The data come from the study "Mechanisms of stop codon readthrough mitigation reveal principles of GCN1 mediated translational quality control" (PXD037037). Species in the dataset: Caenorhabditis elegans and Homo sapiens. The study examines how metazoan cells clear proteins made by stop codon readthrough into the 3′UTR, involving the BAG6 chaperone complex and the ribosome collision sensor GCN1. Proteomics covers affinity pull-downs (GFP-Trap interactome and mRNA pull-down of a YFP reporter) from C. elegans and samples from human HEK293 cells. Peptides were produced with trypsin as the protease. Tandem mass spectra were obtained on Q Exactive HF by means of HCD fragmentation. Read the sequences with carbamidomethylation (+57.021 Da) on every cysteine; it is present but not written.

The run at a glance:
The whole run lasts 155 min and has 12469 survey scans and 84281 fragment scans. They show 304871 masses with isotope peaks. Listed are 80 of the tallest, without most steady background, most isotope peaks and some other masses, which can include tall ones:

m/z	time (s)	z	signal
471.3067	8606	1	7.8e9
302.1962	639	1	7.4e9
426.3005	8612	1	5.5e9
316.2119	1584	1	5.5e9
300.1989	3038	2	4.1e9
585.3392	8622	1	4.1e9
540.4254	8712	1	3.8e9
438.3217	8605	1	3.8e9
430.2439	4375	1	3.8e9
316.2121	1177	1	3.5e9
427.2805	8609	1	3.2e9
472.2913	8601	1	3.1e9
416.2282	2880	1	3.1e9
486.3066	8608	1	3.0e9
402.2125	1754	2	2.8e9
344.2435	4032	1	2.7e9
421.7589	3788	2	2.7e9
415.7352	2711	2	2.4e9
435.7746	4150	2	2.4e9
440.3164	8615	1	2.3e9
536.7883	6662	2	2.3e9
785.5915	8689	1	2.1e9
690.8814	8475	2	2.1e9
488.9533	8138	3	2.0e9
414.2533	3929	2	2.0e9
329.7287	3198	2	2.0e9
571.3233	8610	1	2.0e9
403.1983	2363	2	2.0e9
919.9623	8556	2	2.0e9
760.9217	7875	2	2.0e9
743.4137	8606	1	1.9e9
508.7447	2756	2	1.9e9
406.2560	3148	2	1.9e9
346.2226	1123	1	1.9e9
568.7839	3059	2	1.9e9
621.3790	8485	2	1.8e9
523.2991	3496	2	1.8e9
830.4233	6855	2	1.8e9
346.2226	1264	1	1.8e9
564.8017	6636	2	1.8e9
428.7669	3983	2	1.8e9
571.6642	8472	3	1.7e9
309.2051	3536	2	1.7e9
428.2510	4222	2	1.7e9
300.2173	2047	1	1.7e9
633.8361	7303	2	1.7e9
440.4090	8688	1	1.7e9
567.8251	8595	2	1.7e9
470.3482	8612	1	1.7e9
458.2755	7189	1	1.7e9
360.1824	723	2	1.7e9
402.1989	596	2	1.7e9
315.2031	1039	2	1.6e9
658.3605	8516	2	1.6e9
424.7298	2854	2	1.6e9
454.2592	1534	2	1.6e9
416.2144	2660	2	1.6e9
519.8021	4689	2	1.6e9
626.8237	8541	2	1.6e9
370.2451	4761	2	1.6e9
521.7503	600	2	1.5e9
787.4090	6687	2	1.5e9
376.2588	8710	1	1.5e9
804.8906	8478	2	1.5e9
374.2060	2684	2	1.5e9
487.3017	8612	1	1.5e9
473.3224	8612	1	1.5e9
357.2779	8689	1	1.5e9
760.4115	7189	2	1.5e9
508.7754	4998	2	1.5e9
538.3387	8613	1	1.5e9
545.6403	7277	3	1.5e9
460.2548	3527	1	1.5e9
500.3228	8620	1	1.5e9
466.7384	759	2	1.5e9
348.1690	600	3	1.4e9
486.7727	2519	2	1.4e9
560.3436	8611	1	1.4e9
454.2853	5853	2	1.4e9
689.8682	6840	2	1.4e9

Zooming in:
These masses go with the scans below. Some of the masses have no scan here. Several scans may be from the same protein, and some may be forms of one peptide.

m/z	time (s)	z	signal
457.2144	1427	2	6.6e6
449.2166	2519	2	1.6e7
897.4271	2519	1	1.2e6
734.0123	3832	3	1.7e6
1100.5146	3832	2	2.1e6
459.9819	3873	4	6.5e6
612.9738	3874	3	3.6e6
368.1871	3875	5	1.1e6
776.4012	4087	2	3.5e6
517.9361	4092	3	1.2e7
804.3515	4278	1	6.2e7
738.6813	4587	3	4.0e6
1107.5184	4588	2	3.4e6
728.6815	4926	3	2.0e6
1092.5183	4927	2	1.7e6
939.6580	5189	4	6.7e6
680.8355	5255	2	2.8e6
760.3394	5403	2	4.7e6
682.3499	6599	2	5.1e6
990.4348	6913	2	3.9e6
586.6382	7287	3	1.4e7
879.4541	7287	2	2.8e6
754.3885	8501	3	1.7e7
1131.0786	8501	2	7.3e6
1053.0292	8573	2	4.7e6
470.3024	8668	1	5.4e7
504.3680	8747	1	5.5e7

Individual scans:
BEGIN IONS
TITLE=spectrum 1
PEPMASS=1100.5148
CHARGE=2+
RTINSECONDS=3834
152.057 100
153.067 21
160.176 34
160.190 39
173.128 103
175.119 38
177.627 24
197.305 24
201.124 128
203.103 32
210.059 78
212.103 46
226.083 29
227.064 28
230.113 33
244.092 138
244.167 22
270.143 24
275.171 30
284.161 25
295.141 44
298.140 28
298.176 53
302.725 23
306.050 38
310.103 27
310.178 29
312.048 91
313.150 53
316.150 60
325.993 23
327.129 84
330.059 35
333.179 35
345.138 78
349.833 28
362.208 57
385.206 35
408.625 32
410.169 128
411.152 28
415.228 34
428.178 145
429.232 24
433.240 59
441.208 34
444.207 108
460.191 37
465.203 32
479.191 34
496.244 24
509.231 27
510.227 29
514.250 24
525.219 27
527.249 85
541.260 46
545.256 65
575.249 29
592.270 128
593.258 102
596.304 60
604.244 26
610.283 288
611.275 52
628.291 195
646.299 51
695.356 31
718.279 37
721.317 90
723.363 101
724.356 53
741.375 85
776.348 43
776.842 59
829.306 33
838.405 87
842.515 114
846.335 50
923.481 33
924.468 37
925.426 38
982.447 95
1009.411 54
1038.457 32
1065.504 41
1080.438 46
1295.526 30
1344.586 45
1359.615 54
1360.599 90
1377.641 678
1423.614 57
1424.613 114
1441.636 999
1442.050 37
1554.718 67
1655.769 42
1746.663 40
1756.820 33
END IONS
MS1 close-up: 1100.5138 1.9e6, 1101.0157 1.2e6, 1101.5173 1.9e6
Interpretation: SIDQTTIPSQM[Oxidation]GSNQYASQK (confidence 99%)
From: Protein unc-87 (unc-87, P37806)
Peak identities: y13 1441.636, y13-CH4SO 1377.641, b6-H2O 628.291, b2 201.124, y13-NH3 1424.613, b4 444.207, a2 173.128, y9 982.447, y13^2 721.317, y7 838.405, b7-H2O 741.375, b5-H2O 527.249, int DQT-H2O 327.129, int DQT 345.138, y14 1554.718, b5 545.256, b3 316.150, y5 596.304, y4 433.240, y13-H2O 1423.614, y3 362.208, y6 724.356, int PSQ 313.150, int IPS 298.176, b6 646.299, y12 1344.586, int PSQ-H2O 295.141, y15 1655.769, y8 925.426, y4-H2O 415.228, y16 1756.820, y2 275.171, b3-H2O 298.140

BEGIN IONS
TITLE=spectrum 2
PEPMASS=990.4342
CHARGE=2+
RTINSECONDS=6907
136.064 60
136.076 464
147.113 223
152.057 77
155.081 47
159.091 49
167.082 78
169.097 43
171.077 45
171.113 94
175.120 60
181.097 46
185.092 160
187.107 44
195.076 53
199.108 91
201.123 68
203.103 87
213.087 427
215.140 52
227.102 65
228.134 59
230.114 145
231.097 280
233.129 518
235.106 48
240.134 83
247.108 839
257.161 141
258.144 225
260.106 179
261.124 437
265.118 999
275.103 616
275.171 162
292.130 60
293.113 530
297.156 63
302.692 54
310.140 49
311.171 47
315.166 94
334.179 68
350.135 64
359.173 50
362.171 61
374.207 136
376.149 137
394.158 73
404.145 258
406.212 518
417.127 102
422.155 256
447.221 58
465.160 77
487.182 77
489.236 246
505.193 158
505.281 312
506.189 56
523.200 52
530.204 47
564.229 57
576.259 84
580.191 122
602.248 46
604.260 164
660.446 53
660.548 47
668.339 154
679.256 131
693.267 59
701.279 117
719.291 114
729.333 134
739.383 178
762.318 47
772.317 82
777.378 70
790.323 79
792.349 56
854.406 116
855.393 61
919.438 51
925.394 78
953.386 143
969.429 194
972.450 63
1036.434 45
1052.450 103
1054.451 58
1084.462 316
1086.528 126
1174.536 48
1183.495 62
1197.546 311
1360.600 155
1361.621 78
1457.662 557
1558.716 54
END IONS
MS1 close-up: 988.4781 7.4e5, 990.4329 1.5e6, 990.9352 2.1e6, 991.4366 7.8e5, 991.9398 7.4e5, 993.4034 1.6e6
Interpretation: EYETPYLDDDAYVMQK (confidence 99%)
From: Large ribosomal subunit protein uL29m (mrpl-47, Q2L6V2)
Peak identities: a2 265.118, b2-H2O 275.103, y12 1457.662, b2 293.113, int PY-CO 233.129, y3 406.212, Imm-Y 136.076, int PY 261.124, int ET-H2O 213.087, y9 1084.462, y4 505.281, y10 1197.546, int ET 231.097, b3-H2O 404.145, b3 422.155, int PYLD 489.236, y2-NH3 258.144, y1 147.113, y8 969.429, int MQ 260.106, y6 739.383, int PYLDD 604.260, y2 275.171, b4-H2O 505.193, y11 1360.600, y5 668.339, y2-H2O 257.161, int PYL 374.207, y12^2 729.333, y7 854.406, int PYLDDD 719.291, int DDDA 417.127, int TP-CO 171.113, int TP 199.108, int ET-CO 203.103, int DDAY 465.160, a3 394.158, int AYV 334.179, int DAY 350.135, int TPY 362.171, y13 1558.716, b4 523.200, int VMQ 359.173, int AY 235.106, int TP-H2O 181.097, b5-H2O 602.248

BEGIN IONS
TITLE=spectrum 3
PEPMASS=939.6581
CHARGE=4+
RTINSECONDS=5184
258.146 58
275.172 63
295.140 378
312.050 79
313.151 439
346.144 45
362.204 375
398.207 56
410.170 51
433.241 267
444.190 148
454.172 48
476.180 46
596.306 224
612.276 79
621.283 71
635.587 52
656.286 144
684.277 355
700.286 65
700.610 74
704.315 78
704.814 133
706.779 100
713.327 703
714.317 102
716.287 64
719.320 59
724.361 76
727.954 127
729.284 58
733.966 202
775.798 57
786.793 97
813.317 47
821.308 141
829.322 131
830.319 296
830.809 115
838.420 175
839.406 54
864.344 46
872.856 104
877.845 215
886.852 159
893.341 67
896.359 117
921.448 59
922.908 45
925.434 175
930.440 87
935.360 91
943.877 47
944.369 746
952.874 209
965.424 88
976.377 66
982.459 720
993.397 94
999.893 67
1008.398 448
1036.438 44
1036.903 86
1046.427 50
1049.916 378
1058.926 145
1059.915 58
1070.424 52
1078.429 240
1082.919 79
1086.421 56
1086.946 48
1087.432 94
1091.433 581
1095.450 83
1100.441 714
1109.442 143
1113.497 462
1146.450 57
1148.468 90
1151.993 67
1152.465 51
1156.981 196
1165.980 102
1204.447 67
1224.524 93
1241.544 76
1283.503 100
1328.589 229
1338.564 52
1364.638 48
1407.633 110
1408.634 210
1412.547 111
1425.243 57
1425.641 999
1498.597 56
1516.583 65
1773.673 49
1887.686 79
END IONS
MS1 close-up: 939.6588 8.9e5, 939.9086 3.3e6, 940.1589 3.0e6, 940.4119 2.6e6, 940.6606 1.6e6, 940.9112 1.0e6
Against scan 1, the neutral mass is about 1555.59 Da heavier. Shared peaks include scan 1's y2, y3, y4, y5, y6, y8 and y9.
Interpretation: MVDSNHPDYSHECSIDQTTIPSQMGSNQYASQK (confidence 99%)
From: Protein unc-87 (unc-87, P37806)
Peak identities: y13 1425.641, b16^2 944.369, y9 982.459, b19-H2O^2 1100.441, y13^2 713.327, y10 1113.497, b17^2 1008.398, int PSQ 313.151, int PSQ-H2O 295.140, b18-H2O^2 1049.916, y3 362.204, b6 684.277, b14^2 830.319, y4 433.241, y12 1328.589, y5 596.306, b15-H2O^2 877.845, y13-NH3 1408.634, b20-H2O^2 1156.981, y8 925.434, b15^2 886.852, int PSQM 444.190, b18^2 1058.926, y12-NH3^2 656.286, b19^2 1109.442, b14-H2O^2 821.308, y13-NH3^2 704.814, b8 896.359, b12 1412.547, y13-H2O 1407.633, b20^2 1165.980, b12^2 706.779, b11 1283.503, b13^2 786.793, y11-NH3 1224.524, b16-H2O^2 935.360, y9-NH3 965.424, y11-H2O^2 612.276, y13-H2O^2 704.315, y6 724.361, y11 1241.544, y11^2 621.283, b17-NH3^2 999.893, y2 275.172, int PDYSHE 729.284, y2-NH3 258.146, b10 1146.450, int DSNH 454.172, int CSID 476.180, b3 346.144

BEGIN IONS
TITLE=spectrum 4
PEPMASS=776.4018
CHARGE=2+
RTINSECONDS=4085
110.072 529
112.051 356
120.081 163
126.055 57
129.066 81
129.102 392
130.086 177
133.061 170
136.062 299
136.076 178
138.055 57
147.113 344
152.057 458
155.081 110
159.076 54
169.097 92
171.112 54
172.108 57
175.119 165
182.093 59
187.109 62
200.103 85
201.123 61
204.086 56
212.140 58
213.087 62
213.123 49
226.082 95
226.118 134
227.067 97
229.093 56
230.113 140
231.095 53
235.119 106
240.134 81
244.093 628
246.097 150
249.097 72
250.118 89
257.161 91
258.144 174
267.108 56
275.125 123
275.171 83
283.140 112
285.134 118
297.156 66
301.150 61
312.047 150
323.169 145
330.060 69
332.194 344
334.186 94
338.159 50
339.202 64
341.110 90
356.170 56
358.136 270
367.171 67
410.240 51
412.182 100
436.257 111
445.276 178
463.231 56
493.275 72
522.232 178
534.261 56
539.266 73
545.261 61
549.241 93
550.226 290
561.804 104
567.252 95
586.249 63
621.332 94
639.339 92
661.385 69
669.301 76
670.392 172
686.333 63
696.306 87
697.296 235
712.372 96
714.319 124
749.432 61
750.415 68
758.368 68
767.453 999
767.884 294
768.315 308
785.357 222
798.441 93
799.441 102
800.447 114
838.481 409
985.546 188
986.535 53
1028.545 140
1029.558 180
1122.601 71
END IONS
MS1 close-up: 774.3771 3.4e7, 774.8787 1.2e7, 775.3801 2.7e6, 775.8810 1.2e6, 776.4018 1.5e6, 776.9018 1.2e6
Interpretation: QATEHFAPPQLGQK (confidence 99%)
From: Large ribosomal subunit protein uL29m (mrpl-47, Q2L6V2)
Peak identities: Imm-H 110.072, y8 838.481, y1-H2O 129.102, y1 147.113, y3 332.194, parent-NH3^2 767.884, b5-NH3 550.226, b6-NH3 697.296, b7 785.357, y9 985.546, y4 445.276, y1-NH3 130.086, y2-NH3 258.144, y6 670.392, Imm-F 120.081, int PPQ 323.169, int PQ 226.118, b6 714.319, int HF 285.134, b3-H2O 283.140, int PPQL 436.257, y10^2 561.804, b4-H2O 412.182, y13^2 712.372, b5 567.252, int PPQLGQ 621.332, b5-H2O 549.241, int AP 169.097, y2-H2O 257.161, b6-H2O 696.306, b2 200.103, y2 275.171, y9^2 493.275, int EH-H2O 249.097, y10 1122.601, y7-NH3 750.415, int PQL 339.202, b3 301.150, b10-H2O^2 545.261, b2-H2O 182.093, a2 172.108, int EH 267.108, int HFA 356.170, int LG 171.112

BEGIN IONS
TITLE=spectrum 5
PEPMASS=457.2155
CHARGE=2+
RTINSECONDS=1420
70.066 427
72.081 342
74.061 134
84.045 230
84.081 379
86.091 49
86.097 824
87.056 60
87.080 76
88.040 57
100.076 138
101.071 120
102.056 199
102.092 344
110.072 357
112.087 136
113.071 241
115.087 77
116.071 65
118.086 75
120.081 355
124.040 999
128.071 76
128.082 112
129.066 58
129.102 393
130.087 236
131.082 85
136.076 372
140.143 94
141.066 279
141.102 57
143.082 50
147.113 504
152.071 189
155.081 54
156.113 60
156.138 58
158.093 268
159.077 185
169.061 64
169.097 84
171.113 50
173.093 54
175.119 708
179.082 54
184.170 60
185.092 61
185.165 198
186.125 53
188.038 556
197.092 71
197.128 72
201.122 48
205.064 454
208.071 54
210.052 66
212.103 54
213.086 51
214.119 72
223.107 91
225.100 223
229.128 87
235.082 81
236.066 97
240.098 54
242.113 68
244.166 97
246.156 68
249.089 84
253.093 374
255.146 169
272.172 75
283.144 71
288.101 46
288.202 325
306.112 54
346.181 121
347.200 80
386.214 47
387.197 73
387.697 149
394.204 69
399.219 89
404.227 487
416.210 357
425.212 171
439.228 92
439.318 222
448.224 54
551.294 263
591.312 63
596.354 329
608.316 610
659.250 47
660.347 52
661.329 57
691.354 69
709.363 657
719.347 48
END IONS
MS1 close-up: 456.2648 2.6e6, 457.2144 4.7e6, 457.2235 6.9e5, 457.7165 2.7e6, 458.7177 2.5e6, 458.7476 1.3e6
Interpretation: GM[Oxidation]TGFGTAR (confidence 99%)
From: Protein unc-87 (unc-87, P37806)
Peak identities: y1 175.119, y7 709.363, y6 608.316, y4 404.227, b2 205.064, Imm-F 120.081, b2-CH4SO 141.066, y1-NH3 158.093, y5 551.294, parent-CH4SO^2 425.212, Imm-R-NH3 112.087, Imm-T 74.061, y7-H2O^2 346.181, y2-NH3 229.128, y3 347.200, y4-NH3 387.197, y7-H2O 691.354, b3-CH4SO 242.113, y2 246.156, b3 306.112, y4-H2O 386.214, b3-H2O 288.101

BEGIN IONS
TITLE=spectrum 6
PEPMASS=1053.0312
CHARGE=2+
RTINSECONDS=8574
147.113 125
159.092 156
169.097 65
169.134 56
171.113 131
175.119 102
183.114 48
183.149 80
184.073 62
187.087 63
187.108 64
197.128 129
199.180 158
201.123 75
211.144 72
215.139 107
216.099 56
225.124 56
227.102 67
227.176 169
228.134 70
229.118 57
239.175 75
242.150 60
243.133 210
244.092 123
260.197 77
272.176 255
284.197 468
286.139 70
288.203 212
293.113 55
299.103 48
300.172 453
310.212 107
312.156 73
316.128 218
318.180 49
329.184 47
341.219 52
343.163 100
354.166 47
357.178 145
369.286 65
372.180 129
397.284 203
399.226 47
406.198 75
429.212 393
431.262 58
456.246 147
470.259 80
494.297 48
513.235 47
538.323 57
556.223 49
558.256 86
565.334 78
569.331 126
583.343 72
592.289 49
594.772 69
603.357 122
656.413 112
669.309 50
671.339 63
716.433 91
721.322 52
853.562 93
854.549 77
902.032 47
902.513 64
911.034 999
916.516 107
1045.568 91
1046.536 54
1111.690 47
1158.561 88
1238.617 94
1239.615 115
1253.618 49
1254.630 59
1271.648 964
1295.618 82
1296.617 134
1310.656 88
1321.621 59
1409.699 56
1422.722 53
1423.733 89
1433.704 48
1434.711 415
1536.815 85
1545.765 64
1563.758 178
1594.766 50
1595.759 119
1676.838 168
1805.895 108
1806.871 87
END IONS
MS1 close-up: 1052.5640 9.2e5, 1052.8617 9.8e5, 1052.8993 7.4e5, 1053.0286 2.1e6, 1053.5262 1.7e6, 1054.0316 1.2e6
Interpretation: IWELEYPEEAEISLDRL (confidence 99%)
From: Protein unc-87 (unc-87, P37806)
Peak identities: y11 1271.648, b2 300.172, y12 1434.711, b3 429.212, a2 272.176, y2 288.203, y13 1563.758, y14 1676.838, Imm-W 159.092, int ELE 372.180, y5 603.357, y15 1805.895, y8 916.516, y6 716.433, y9 1045.568, int WELE 558.256, int LEY 406.198, y13-H2O 1545.765, b5 671.339, y11-NH3 1254.630, int PEEAEI 669.309, int PEEAE 556.223, int ELE-H2O 354.166

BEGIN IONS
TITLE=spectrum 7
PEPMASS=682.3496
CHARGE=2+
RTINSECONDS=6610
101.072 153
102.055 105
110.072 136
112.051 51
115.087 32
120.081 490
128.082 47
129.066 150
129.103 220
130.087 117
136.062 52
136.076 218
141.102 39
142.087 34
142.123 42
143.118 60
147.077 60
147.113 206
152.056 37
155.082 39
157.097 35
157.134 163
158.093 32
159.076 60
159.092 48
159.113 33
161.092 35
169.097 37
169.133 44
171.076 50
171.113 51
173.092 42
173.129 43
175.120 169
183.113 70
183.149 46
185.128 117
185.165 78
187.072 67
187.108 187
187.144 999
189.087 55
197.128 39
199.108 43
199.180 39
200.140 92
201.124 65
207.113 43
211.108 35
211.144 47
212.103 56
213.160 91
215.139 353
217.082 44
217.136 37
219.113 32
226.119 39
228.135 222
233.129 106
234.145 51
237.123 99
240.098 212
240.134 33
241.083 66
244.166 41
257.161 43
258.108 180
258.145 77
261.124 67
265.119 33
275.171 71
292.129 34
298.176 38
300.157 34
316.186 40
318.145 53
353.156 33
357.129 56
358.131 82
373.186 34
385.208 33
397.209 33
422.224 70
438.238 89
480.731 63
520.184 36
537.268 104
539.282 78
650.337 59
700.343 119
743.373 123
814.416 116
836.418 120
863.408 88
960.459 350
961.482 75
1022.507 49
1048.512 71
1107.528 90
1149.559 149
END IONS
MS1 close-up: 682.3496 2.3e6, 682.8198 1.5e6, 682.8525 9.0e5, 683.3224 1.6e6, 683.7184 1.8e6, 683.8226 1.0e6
Interpretation: TITSFAGFTYQK (confidence 99%)
From: Large ribosomal subunit protein uL29m (mrpl-47, Q2L6V2)
Peak identities: a2 187.144, Imm-F 120.081, b2 215.139, y1-H2O 129.103, Imm-Y 136.076, y1 147.113, Imm-Q 101.072, y10 1149.559, y6 743.373, y1-NH3 130.087, y7 814.416, y3 438.238, y4 539.282, y2-NH3 258.145, y8 961.482, y9 1048.512, y2 275.171, y2-H2O 257.161, b3 316.186, b2-H2O 197.128, b3-H2O 298.176, b4-H2O 385.208
Probable second peptide in the scan: EQFPYYFNTR, charge 2, m/z 682.82; its peaks: y1 175.120, b2 258.108, y5 700.343, y6 863.408, y7 960.459, y8 1107.528

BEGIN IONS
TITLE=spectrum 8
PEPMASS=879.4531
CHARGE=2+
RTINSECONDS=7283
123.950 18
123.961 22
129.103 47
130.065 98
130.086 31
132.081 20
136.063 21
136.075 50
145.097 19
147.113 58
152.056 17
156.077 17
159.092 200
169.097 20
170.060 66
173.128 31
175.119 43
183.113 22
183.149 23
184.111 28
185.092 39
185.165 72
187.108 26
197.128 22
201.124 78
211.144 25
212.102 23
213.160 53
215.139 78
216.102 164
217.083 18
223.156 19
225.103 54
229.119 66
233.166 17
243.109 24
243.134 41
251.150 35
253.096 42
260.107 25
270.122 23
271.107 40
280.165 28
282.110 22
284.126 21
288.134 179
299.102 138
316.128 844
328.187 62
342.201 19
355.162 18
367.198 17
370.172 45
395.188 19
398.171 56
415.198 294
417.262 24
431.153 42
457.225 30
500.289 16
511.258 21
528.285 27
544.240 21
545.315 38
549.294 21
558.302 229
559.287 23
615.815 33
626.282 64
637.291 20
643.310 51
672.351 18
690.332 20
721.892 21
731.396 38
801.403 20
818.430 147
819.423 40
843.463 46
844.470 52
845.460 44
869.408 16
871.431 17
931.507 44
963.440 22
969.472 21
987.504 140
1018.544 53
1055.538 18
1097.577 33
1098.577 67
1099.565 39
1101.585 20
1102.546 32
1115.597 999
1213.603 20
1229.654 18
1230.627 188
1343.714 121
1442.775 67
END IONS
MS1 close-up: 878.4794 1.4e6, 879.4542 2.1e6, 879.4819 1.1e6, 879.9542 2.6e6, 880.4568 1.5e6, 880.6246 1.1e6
Interpretation: WEVLDPSISWQNRK (confidence 99%)
From: Protein unc-87 (unc-87, P37806)
Peak identities: y9 1115.597, b2 316.128, b3 415.198, y9^2 558.302, Imm-W 159.092, y10 1230.627, a2 288.134, y6 818.430, y11 1343.714, int SI 201.124, int VL-CO 185.165, y9-NH3 1098.577, y12 1442.775, int EV 229.119, int VLD 328.187, y1 147.113, y8 1018.544, int VL 213.160, b5 643.310, y1-H2O 129.103, y7 931.507, int PS 185.092, y5 731.396, y4 545.315, y9-H2O 1097.577, y10^2 615.815, y1-NH3 130.086, int SI-CO 173.128, b4 528.285, y3 417.262, int QN 243.109, int SI-H2O 183.113, y9-H2O^2 549.294, y12^2 721.892, y6-NH3 801.403, int EVL 342.201, y11^2 672.351, a4 500.289

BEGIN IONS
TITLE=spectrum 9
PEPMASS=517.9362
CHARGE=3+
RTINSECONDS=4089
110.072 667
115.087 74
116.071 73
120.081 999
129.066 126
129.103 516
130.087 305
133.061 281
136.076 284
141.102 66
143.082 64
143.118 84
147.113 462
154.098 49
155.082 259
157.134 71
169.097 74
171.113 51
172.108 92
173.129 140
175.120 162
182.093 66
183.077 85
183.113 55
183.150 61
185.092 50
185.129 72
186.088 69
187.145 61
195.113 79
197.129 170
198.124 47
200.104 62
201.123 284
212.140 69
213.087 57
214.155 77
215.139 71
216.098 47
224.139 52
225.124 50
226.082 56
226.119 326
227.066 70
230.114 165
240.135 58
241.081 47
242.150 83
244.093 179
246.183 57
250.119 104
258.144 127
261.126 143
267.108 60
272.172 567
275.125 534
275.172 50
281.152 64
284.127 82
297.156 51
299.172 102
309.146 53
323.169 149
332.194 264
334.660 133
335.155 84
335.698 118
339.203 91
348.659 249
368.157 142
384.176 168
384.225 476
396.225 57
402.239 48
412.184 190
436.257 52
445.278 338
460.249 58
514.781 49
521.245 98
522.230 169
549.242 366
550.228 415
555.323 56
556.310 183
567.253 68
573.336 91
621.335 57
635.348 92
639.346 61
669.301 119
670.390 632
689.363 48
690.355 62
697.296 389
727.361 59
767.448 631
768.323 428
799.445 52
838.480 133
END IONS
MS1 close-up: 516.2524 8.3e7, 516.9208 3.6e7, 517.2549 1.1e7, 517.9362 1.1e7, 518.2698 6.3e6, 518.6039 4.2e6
The same neutral mass as scan 4, in a different charge state and at about the same time. Recurring here: scan 4's b2, b5, y1, y2, y3, y4, y6 and y8.
Interpretation: QATEHFAPPQLGQK (confidence 99%)
From: Large ribosomal subunit protein uL29m (mrpl-47, Q2L6V2)
Peak identities: Imm-F 120.081, Imm-H 110.072, y6 670.390, y7 767.448, b5-H2O^2 275.125, y1-H2O 129.103, y7^2 384.225, y1 147.113, b5-NH3 550.228, b6-NH3 697.296, b5-H2O 549.242, y4 445.278, int PQ 226.119, y1-NH3 130.087, y3 332.194, b6-H2O^2 348.659, b4-H2O 412.184, y5-NH3 556.310, b7-H2O^2 384.176, int PPQ 323.169, int TEH 368.157, y8 838.480, y2-NH3 258.144, y6^2 335.698, int QLG 299.172, a2 172.108, int PQL 339.203, y5 573.336, b2-NH3 183.077, int LG-CO 143.118, int QL 242.150, b5^2 284.127, int PP 195.113, int QL-CO 214.155, int AP 169.097, int GQ 186.088, b5 567.253, int AP-CO 141.102, b2-H2O 182.093, b2 200.104, int EH 267.108, int PQLG 396.225, int PPQLGQ 621.335, int PPQL 436.257, int LG 171.113, y2 275.172, int PQ-CO 198.124

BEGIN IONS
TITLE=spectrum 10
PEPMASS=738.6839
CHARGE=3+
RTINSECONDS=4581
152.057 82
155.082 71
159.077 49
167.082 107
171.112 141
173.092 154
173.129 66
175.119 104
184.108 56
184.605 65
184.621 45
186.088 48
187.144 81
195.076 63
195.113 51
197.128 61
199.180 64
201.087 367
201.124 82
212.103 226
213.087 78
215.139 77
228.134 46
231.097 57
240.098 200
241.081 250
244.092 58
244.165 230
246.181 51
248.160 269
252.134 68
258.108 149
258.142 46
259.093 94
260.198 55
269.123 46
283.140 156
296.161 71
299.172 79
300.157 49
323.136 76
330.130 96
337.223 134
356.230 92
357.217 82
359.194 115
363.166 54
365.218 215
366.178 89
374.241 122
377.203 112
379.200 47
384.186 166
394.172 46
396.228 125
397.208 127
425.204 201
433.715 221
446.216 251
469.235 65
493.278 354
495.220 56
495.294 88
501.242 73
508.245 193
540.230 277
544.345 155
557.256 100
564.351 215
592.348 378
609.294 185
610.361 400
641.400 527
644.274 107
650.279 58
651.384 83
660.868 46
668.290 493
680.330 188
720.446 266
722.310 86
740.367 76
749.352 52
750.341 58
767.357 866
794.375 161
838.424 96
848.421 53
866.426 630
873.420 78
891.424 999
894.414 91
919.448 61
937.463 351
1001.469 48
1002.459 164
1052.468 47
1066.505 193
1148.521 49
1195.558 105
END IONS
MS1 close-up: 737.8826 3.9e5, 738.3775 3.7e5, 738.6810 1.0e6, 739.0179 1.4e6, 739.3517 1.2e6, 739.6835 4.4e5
Interpretation: PPTEDQVVAEEQPNATMETK (confidence 99%)
From: a variant or close relative of Protein unc-87 (unc-87, P37806)
Peak identities: y8 891.424, b7 767.357, b8 866.426, b6 668.290, int AE 201.087, b9 937.463, b5 540.230, y2 248.160, y8^2 446.216, int EE-H2O 241.081, int PN 212.103, b4 425.204, int EQ-H2O 240.098, b10 1066.505, y4 508.245, y6 680.330, y5 609.294, int PNAT 384.186, y9-NH3 1002.459, y7 794.375, int PNA 283.140, int AT 173.092, int EQ 258.108, int VA 171.112, a4 397.208, y3-H2O 359.194, y3 377.203, int PNATME 644.274, b11 1195.558, int AEE 330.130, int EE 259.093, int TE-H2O 213.087, y8-H2O 873.420, y9-H2O^2 501.242, b3 296.161, int AT-H2O 155.082, b9-H2O 919.448, b6-H2O 650.279, int DQ 244.092, int TE 231.097, int PN-CO 184.108, b8-H2O 848.421, b7-H2O 749.352, b2 195.113, y10 1148.521, int VAE 300.157, y9-H2O 1001.469, int NA 186.088, int QV 228.134

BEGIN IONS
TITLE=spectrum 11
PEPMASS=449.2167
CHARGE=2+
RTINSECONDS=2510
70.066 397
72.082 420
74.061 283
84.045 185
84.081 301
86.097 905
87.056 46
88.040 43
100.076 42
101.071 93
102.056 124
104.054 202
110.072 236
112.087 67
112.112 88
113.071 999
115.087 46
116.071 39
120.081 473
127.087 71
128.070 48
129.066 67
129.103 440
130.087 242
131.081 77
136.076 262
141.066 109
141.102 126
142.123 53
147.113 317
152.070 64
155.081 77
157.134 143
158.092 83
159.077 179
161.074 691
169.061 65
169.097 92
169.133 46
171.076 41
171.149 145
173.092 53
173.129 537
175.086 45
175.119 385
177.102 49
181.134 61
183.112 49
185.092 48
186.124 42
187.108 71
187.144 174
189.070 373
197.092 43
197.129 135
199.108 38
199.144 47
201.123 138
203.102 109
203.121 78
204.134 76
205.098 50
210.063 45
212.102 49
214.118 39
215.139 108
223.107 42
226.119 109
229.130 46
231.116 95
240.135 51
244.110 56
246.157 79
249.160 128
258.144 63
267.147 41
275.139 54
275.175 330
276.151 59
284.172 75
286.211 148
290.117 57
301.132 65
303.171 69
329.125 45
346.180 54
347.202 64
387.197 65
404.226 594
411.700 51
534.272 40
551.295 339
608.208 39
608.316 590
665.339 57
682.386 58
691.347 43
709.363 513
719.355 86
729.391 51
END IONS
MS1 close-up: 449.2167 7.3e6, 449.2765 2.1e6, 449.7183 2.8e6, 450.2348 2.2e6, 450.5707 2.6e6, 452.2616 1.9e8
Compared with scan 5, this peptide measures about 16.00 Da lighter. The peaks in common include that scan's y1, y2, y3, y4, y5, y6 and y7. Moved by the same mass: scan 5's b2 to 189.070, b3 to 290.117.
Interpretation: GMTGFGTAR (confidence 99%)
From: Protein unc-87 (unc-87, P37806)
Peak identities: a2 161.074, y4 404.226, y6 608.316, y7 709.363, Imm-F 120.081, y1 175.119, b2 189.070, y5 551.295, Imm-T 74.061, Imm-M 104.054, y1-NH3 158.092, y2 246.157, Imm-R-NH3 112.087, y4-NH3 387.197, y3 347.202, y5^2 276.151, b3 290.117, y7-H2O^2 346.180, y8-H2O^2 411.700, y2-NH3 229.130, b4-H2O 329.125, y7-H2O 691.347, y5-H2O^2 267.147, y5-NH3 534.272

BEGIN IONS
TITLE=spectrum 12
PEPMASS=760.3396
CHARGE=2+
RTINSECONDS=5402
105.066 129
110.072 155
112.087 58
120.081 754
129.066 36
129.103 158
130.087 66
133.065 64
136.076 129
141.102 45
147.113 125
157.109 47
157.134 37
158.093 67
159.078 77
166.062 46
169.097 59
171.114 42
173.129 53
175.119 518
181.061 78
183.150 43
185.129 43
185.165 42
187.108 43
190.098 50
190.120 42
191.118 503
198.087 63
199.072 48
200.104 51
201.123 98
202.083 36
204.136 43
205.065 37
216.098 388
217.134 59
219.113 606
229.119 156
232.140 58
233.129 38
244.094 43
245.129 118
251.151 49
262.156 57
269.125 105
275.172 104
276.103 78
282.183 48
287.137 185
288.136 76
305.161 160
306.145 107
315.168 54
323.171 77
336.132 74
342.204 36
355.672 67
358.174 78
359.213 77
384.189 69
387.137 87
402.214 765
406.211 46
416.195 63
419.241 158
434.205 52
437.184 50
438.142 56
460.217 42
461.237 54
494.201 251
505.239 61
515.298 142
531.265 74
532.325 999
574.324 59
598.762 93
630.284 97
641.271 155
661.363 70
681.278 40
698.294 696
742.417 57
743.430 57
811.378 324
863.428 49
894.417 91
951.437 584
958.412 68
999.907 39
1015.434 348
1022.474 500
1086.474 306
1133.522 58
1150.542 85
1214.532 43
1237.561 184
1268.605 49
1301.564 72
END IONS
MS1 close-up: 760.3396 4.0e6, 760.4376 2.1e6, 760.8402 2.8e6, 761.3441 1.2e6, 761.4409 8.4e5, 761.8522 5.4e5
Interpretation: unidentified

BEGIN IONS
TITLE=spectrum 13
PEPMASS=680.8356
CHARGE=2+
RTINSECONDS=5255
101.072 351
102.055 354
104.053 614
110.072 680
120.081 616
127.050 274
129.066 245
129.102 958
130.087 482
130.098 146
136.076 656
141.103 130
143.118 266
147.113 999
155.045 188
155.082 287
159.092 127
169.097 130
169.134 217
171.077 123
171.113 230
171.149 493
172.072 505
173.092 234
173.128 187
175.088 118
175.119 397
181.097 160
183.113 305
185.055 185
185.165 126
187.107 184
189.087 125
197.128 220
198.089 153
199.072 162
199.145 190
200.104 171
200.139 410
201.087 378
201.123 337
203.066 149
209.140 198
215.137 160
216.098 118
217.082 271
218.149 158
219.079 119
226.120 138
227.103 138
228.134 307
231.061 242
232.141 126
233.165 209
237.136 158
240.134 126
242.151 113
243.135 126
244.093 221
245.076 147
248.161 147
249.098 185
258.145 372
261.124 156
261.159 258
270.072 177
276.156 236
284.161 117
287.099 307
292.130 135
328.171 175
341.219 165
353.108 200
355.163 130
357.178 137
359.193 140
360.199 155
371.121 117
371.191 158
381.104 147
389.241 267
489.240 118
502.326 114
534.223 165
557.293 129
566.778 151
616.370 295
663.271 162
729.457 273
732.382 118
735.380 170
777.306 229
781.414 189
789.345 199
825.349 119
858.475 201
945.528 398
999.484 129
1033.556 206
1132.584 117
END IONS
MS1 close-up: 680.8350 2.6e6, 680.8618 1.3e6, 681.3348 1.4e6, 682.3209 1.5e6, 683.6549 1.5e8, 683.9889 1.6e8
Interpretation: GNDESEINLLEK (confidence 99%)
From: Uncharacterized protein (CELE_D1014.13, A0A2X0RE13)
Peak identities: y1 147.113, y1-H2O 129.102, b2 172.072, y1-NH3 130.087, y8 945.528, y2-H2O 258.145, Imm-E 102.055, b3 287.099, y5 616.370, y6 729.457, y3 389.241, y2 276.156, b2-NH3 155.045, b3-NH3 270.072, y4 502.326

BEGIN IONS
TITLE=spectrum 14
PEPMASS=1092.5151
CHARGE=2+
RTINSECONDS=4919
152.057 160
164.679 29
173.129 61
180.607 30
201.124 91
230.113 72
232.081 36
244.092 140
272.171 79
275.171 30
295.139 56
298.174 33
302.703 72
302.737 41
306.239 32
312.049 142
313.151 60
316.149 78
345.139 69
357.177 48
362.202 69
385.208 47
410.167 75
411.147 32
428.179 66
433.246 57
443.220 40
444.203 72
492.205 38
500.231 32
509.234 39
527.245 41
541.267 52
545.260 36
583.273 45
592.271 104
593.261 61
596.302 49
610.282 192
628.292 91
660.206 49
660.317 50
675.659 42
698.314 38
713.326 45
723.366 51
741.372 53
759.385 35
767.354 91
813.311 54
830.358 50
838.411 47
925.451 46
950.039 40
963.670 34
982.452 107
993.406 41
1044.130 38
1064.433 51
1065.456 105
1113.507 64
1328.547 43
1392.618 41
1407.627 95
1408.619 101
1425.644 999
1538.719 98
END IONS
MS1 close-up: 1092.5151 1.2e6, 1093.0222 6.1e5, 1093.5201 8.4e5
Compared with scan 1, the neutral mass is about 16.00 Da lighter. Shared peaks include scan 1's b4, b5, y2, y3, y4, y5, y7 and y9. Shifted by that mass, divided by the ion's charge: scan 1's y13 to 1425.644, y13^2 to 713.326, y14 to 1538.719.
Interpretation: SIDQTTIPSQMGSNQYASQK (confidence 99%)
From: Protein unc-87 (unc-87, P37806)
Peak identities: y13 1425.644, int DQ 244.092, y9 982.452, y13-NH3 1408.619, y14 1538.719, y13-H2O 1407.627, b6-H2O 628.292, b2 201.124, b3 316.149, b4 444.203, int QT 230.113, y3 362.202, int DQT 345.139, y10 1113.507, a2 173.129, int PSQ 313.151, y4 433.246, int PSQ-H2O 295.139, b7-H2O 741.372, y5 596.302, int IDQ 357.177, y7 838.411, y8 925.451, y13^2 713.326, b5-H2O 527.245, b5 545.260, b7 759.385, int IPS 298.174, y2 275.171

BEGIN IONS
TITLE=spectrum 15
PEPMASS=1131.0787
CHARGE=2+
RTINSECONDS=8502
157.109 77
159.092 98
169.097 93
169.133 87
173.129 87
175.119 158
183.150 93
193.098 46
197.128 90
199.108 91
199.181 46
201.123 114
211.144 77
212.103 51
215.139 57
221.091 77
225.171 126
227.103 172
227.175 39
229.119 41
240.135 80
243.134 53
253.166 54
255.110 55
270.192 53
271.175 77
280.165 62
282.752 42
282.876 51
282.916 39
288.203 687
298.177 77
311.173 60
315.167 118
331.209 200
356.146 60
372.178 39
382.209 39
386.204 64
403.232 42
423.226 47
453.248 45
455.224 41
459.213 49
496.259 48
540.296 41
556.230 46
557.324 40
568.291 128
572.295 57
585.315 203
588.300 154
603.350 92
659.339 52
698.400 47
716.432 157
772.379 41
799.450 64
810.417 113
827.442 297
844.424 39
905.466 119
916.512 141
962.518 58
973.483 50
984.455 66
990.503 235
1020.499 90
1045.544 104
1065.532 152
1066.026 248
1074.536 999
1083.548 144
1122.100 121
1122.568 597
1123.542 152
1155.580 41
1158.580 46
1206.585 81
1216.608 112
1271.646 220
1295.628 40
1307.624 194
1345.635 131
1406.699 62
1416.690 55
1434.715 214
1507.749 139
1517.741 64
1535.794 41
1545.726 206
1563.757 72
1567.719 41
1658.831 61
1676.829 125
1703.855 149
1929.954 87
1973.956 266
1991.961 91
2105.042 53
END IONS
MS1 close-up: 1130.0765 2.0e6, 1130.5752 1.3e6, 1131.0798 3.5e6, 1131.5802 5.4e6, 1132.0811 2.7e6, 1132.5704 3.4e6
Against scan 6, the neutral mass is about 156.10 Da heavier. Shared peaks include scan 6's y2, y5, y6, y8, y11, y12, y13 and y14. Moved by the same mass: that scan's b3 to 585.315 (b4 here), b5 to 827.442 (b6 here).
Interpretation: RIWELEYPEEAEISLDRL (confidence 99%)
From: Protein unc-87 (unc-87, P37806)
Peak identities: y2 288.203, parent-NH3^2 1122.568, b6 827.442, b16 1973.956, b17^2 M+1 1066.026, b7 990.503, y11 1271.646, y12 1434.715, b12 1545.726, b4 585.315, int PE 227.103, y6 716.432, b17^2 1065.532, y8 916.512, b10 1345.635, b4-NH3 568.291, y14 1676.829, int IS 201.123, b6-NH3 810.417, b9 1216.608, y9 1045.544, Imm-W 159.092, y5 603.350, y16 1991.961, int PE-CO 199.108, int IS-CO 173.129, y2-NH3 271.175, y13 1563.757, y3-NH3 386.204, a6 799.450, b13 1658.831, int PEE 356.146, a7 962.518, int EL-CO 215.139, b11 1416.690, b2-NH3 253.166, y17 2105.042, int EL 243.134, b2 270.192, b7-NH3 973.483, b5 698.400, int PEEAE 556.230, y3 403.232, int LD 229.119, a4 557.324, int ELE 372.178

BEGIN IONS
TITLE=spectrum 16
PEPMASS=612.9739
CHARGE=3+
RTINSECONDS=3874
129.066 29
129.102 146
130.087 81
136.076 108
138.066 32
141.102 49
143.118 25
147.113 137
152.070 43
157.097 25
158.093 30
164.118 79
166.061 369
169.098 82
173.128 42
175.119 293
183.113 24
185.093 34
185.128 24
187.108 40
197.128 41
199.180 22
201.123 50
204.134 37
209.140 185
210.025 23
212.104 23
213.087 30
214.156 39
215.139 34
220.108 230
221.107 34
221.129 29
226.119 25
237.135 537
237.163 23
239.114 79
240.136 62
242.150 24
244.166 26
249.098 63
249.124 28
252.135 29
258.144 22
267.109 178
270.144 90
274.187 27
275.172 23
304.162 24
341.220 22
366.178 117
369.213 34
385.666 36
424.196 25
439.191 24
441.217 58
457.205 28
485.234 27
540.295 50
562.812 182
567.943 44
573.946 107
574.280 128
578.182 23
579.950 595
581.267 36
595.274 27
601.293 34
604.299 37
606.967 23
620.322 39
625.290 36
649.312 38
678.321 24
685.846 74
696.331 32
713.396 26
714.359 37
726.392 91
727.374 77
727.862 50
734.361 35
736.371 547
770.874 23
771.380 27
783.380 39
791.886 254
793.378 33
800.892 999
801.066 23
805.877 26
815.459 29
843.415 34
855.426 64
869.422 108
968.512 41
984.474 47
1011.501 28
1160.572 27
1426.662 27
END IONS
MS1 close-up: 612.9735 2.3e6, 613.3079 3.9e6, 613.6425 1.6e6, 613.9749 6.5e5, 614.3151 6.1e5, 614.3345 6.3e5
Interpretation: VHETMDRIESVVHER (confidence 99%)
From: Large ribosomal subunit protein uL29m (mrpl-47, Q2L6V2)
Peak identities: y13^2 800.892, y14^3 579.950, y12^2 736.371, b2 237.135, y1 175.119, y13-H2O^2 791.886, a2 209.140, y9^2 562.812, int HE 267.109, b3 366.178, y14^2 869.422, y6 726.392, int SV-H2O 169.098, int HE-CO 239.114, y11^2 685.846, y7 855.426, int HE-H2O 249.098, y3 441.217, y12-NH3^2 727.862, y4 540.295, y8 968.512, int SV 187.108, y10^2 620.322, b11^2 649.312, y1-NH3 158.093, y3-NH3 424.196, y2 304.162, parent-H2O^3 606.967

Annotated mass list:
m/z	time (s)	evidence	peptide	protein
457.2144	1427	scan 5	GM[Oxidation]TGFGTAR	unc-87
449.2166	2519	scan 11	GMTGFGTAR	unc-87
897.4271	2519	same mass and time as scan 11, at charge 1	GMTGFGTAR	unc-87
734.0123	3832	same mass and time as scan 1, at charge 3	SIDQTTIPSQM[Oxidation]GSNQYASQK	unc-87
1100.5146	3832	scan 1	SIDQTTIPSQM[Oxidation]GSNQYASQK	unc-87
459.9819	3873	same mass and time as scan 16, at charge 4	VHETMDRIESVVHER	mrpl-47
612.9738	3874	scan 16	VHETMDRIESVVHER	mrpl-47
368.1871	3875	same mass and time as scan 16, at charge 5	VHETMDRIESVVHER	mrpl-47
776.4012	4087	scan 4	QATEHFAPPQLGQK	mrpl-47
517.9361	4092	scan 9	QATEHFAPPQLGQK	mrpl-47
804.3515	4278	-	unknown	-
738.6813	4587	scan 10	PPTEDQVVAEEQPNATMETK	a variant or close relative of unc-87
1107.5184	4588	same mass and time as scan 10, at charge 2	PPTEDQVVAEEQPNATMETK	a variant or close relative of unc-87
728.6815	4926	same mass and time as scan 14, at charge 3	SIDQTTIPSQMGSNQYASQK	unc-87
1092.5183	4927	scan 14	SIDQTTIPSQMGSNQYASQK	unc-87
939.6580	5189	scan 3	MVDSNHPDYSHECSIDQTTIPSQMGSNQYASQK	unc-87
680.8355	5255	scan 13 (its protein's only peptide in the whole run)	GNDESEINLLEK	Uncharacterized protein (A0A2X0RE13) (rests on one peptide)
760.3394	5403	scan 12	unknown	-
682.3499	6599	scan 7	TITSFAGFTYQK	mrpl-47
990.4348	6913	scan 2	EYETPYLDDDAYVMQK	mrpl-47
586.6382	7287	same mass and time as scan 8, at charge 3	WEVLDPSISWQNRK	unc-87
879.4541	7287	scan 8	WEVLDPSISWQNRK	unc-87
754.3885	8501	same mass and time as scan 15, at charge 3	RIWELEYPEEAEISLDRL	unc-87
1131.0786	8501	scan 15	RIWELEYPEEAEISLDRL	unc-87
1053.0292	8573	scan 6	IWELEYPEEAEISLDRL	unc-87
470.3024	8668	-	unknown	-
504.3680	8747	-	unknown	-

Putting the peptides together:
- Scans 1, 3, 5, 6, 8, 10, 11, 14 and 15: 7 peptides of Protein unc-87 (unc-87, P37806) or of its close relatives.
- Scans 2, 4, 7, 9 and 16: 4 peptides of Large ribosomal subunit protein uL29m (mrpl-47, Q2L6V2). These scans cover residues 120-134 and 153-194 of its 234 residues.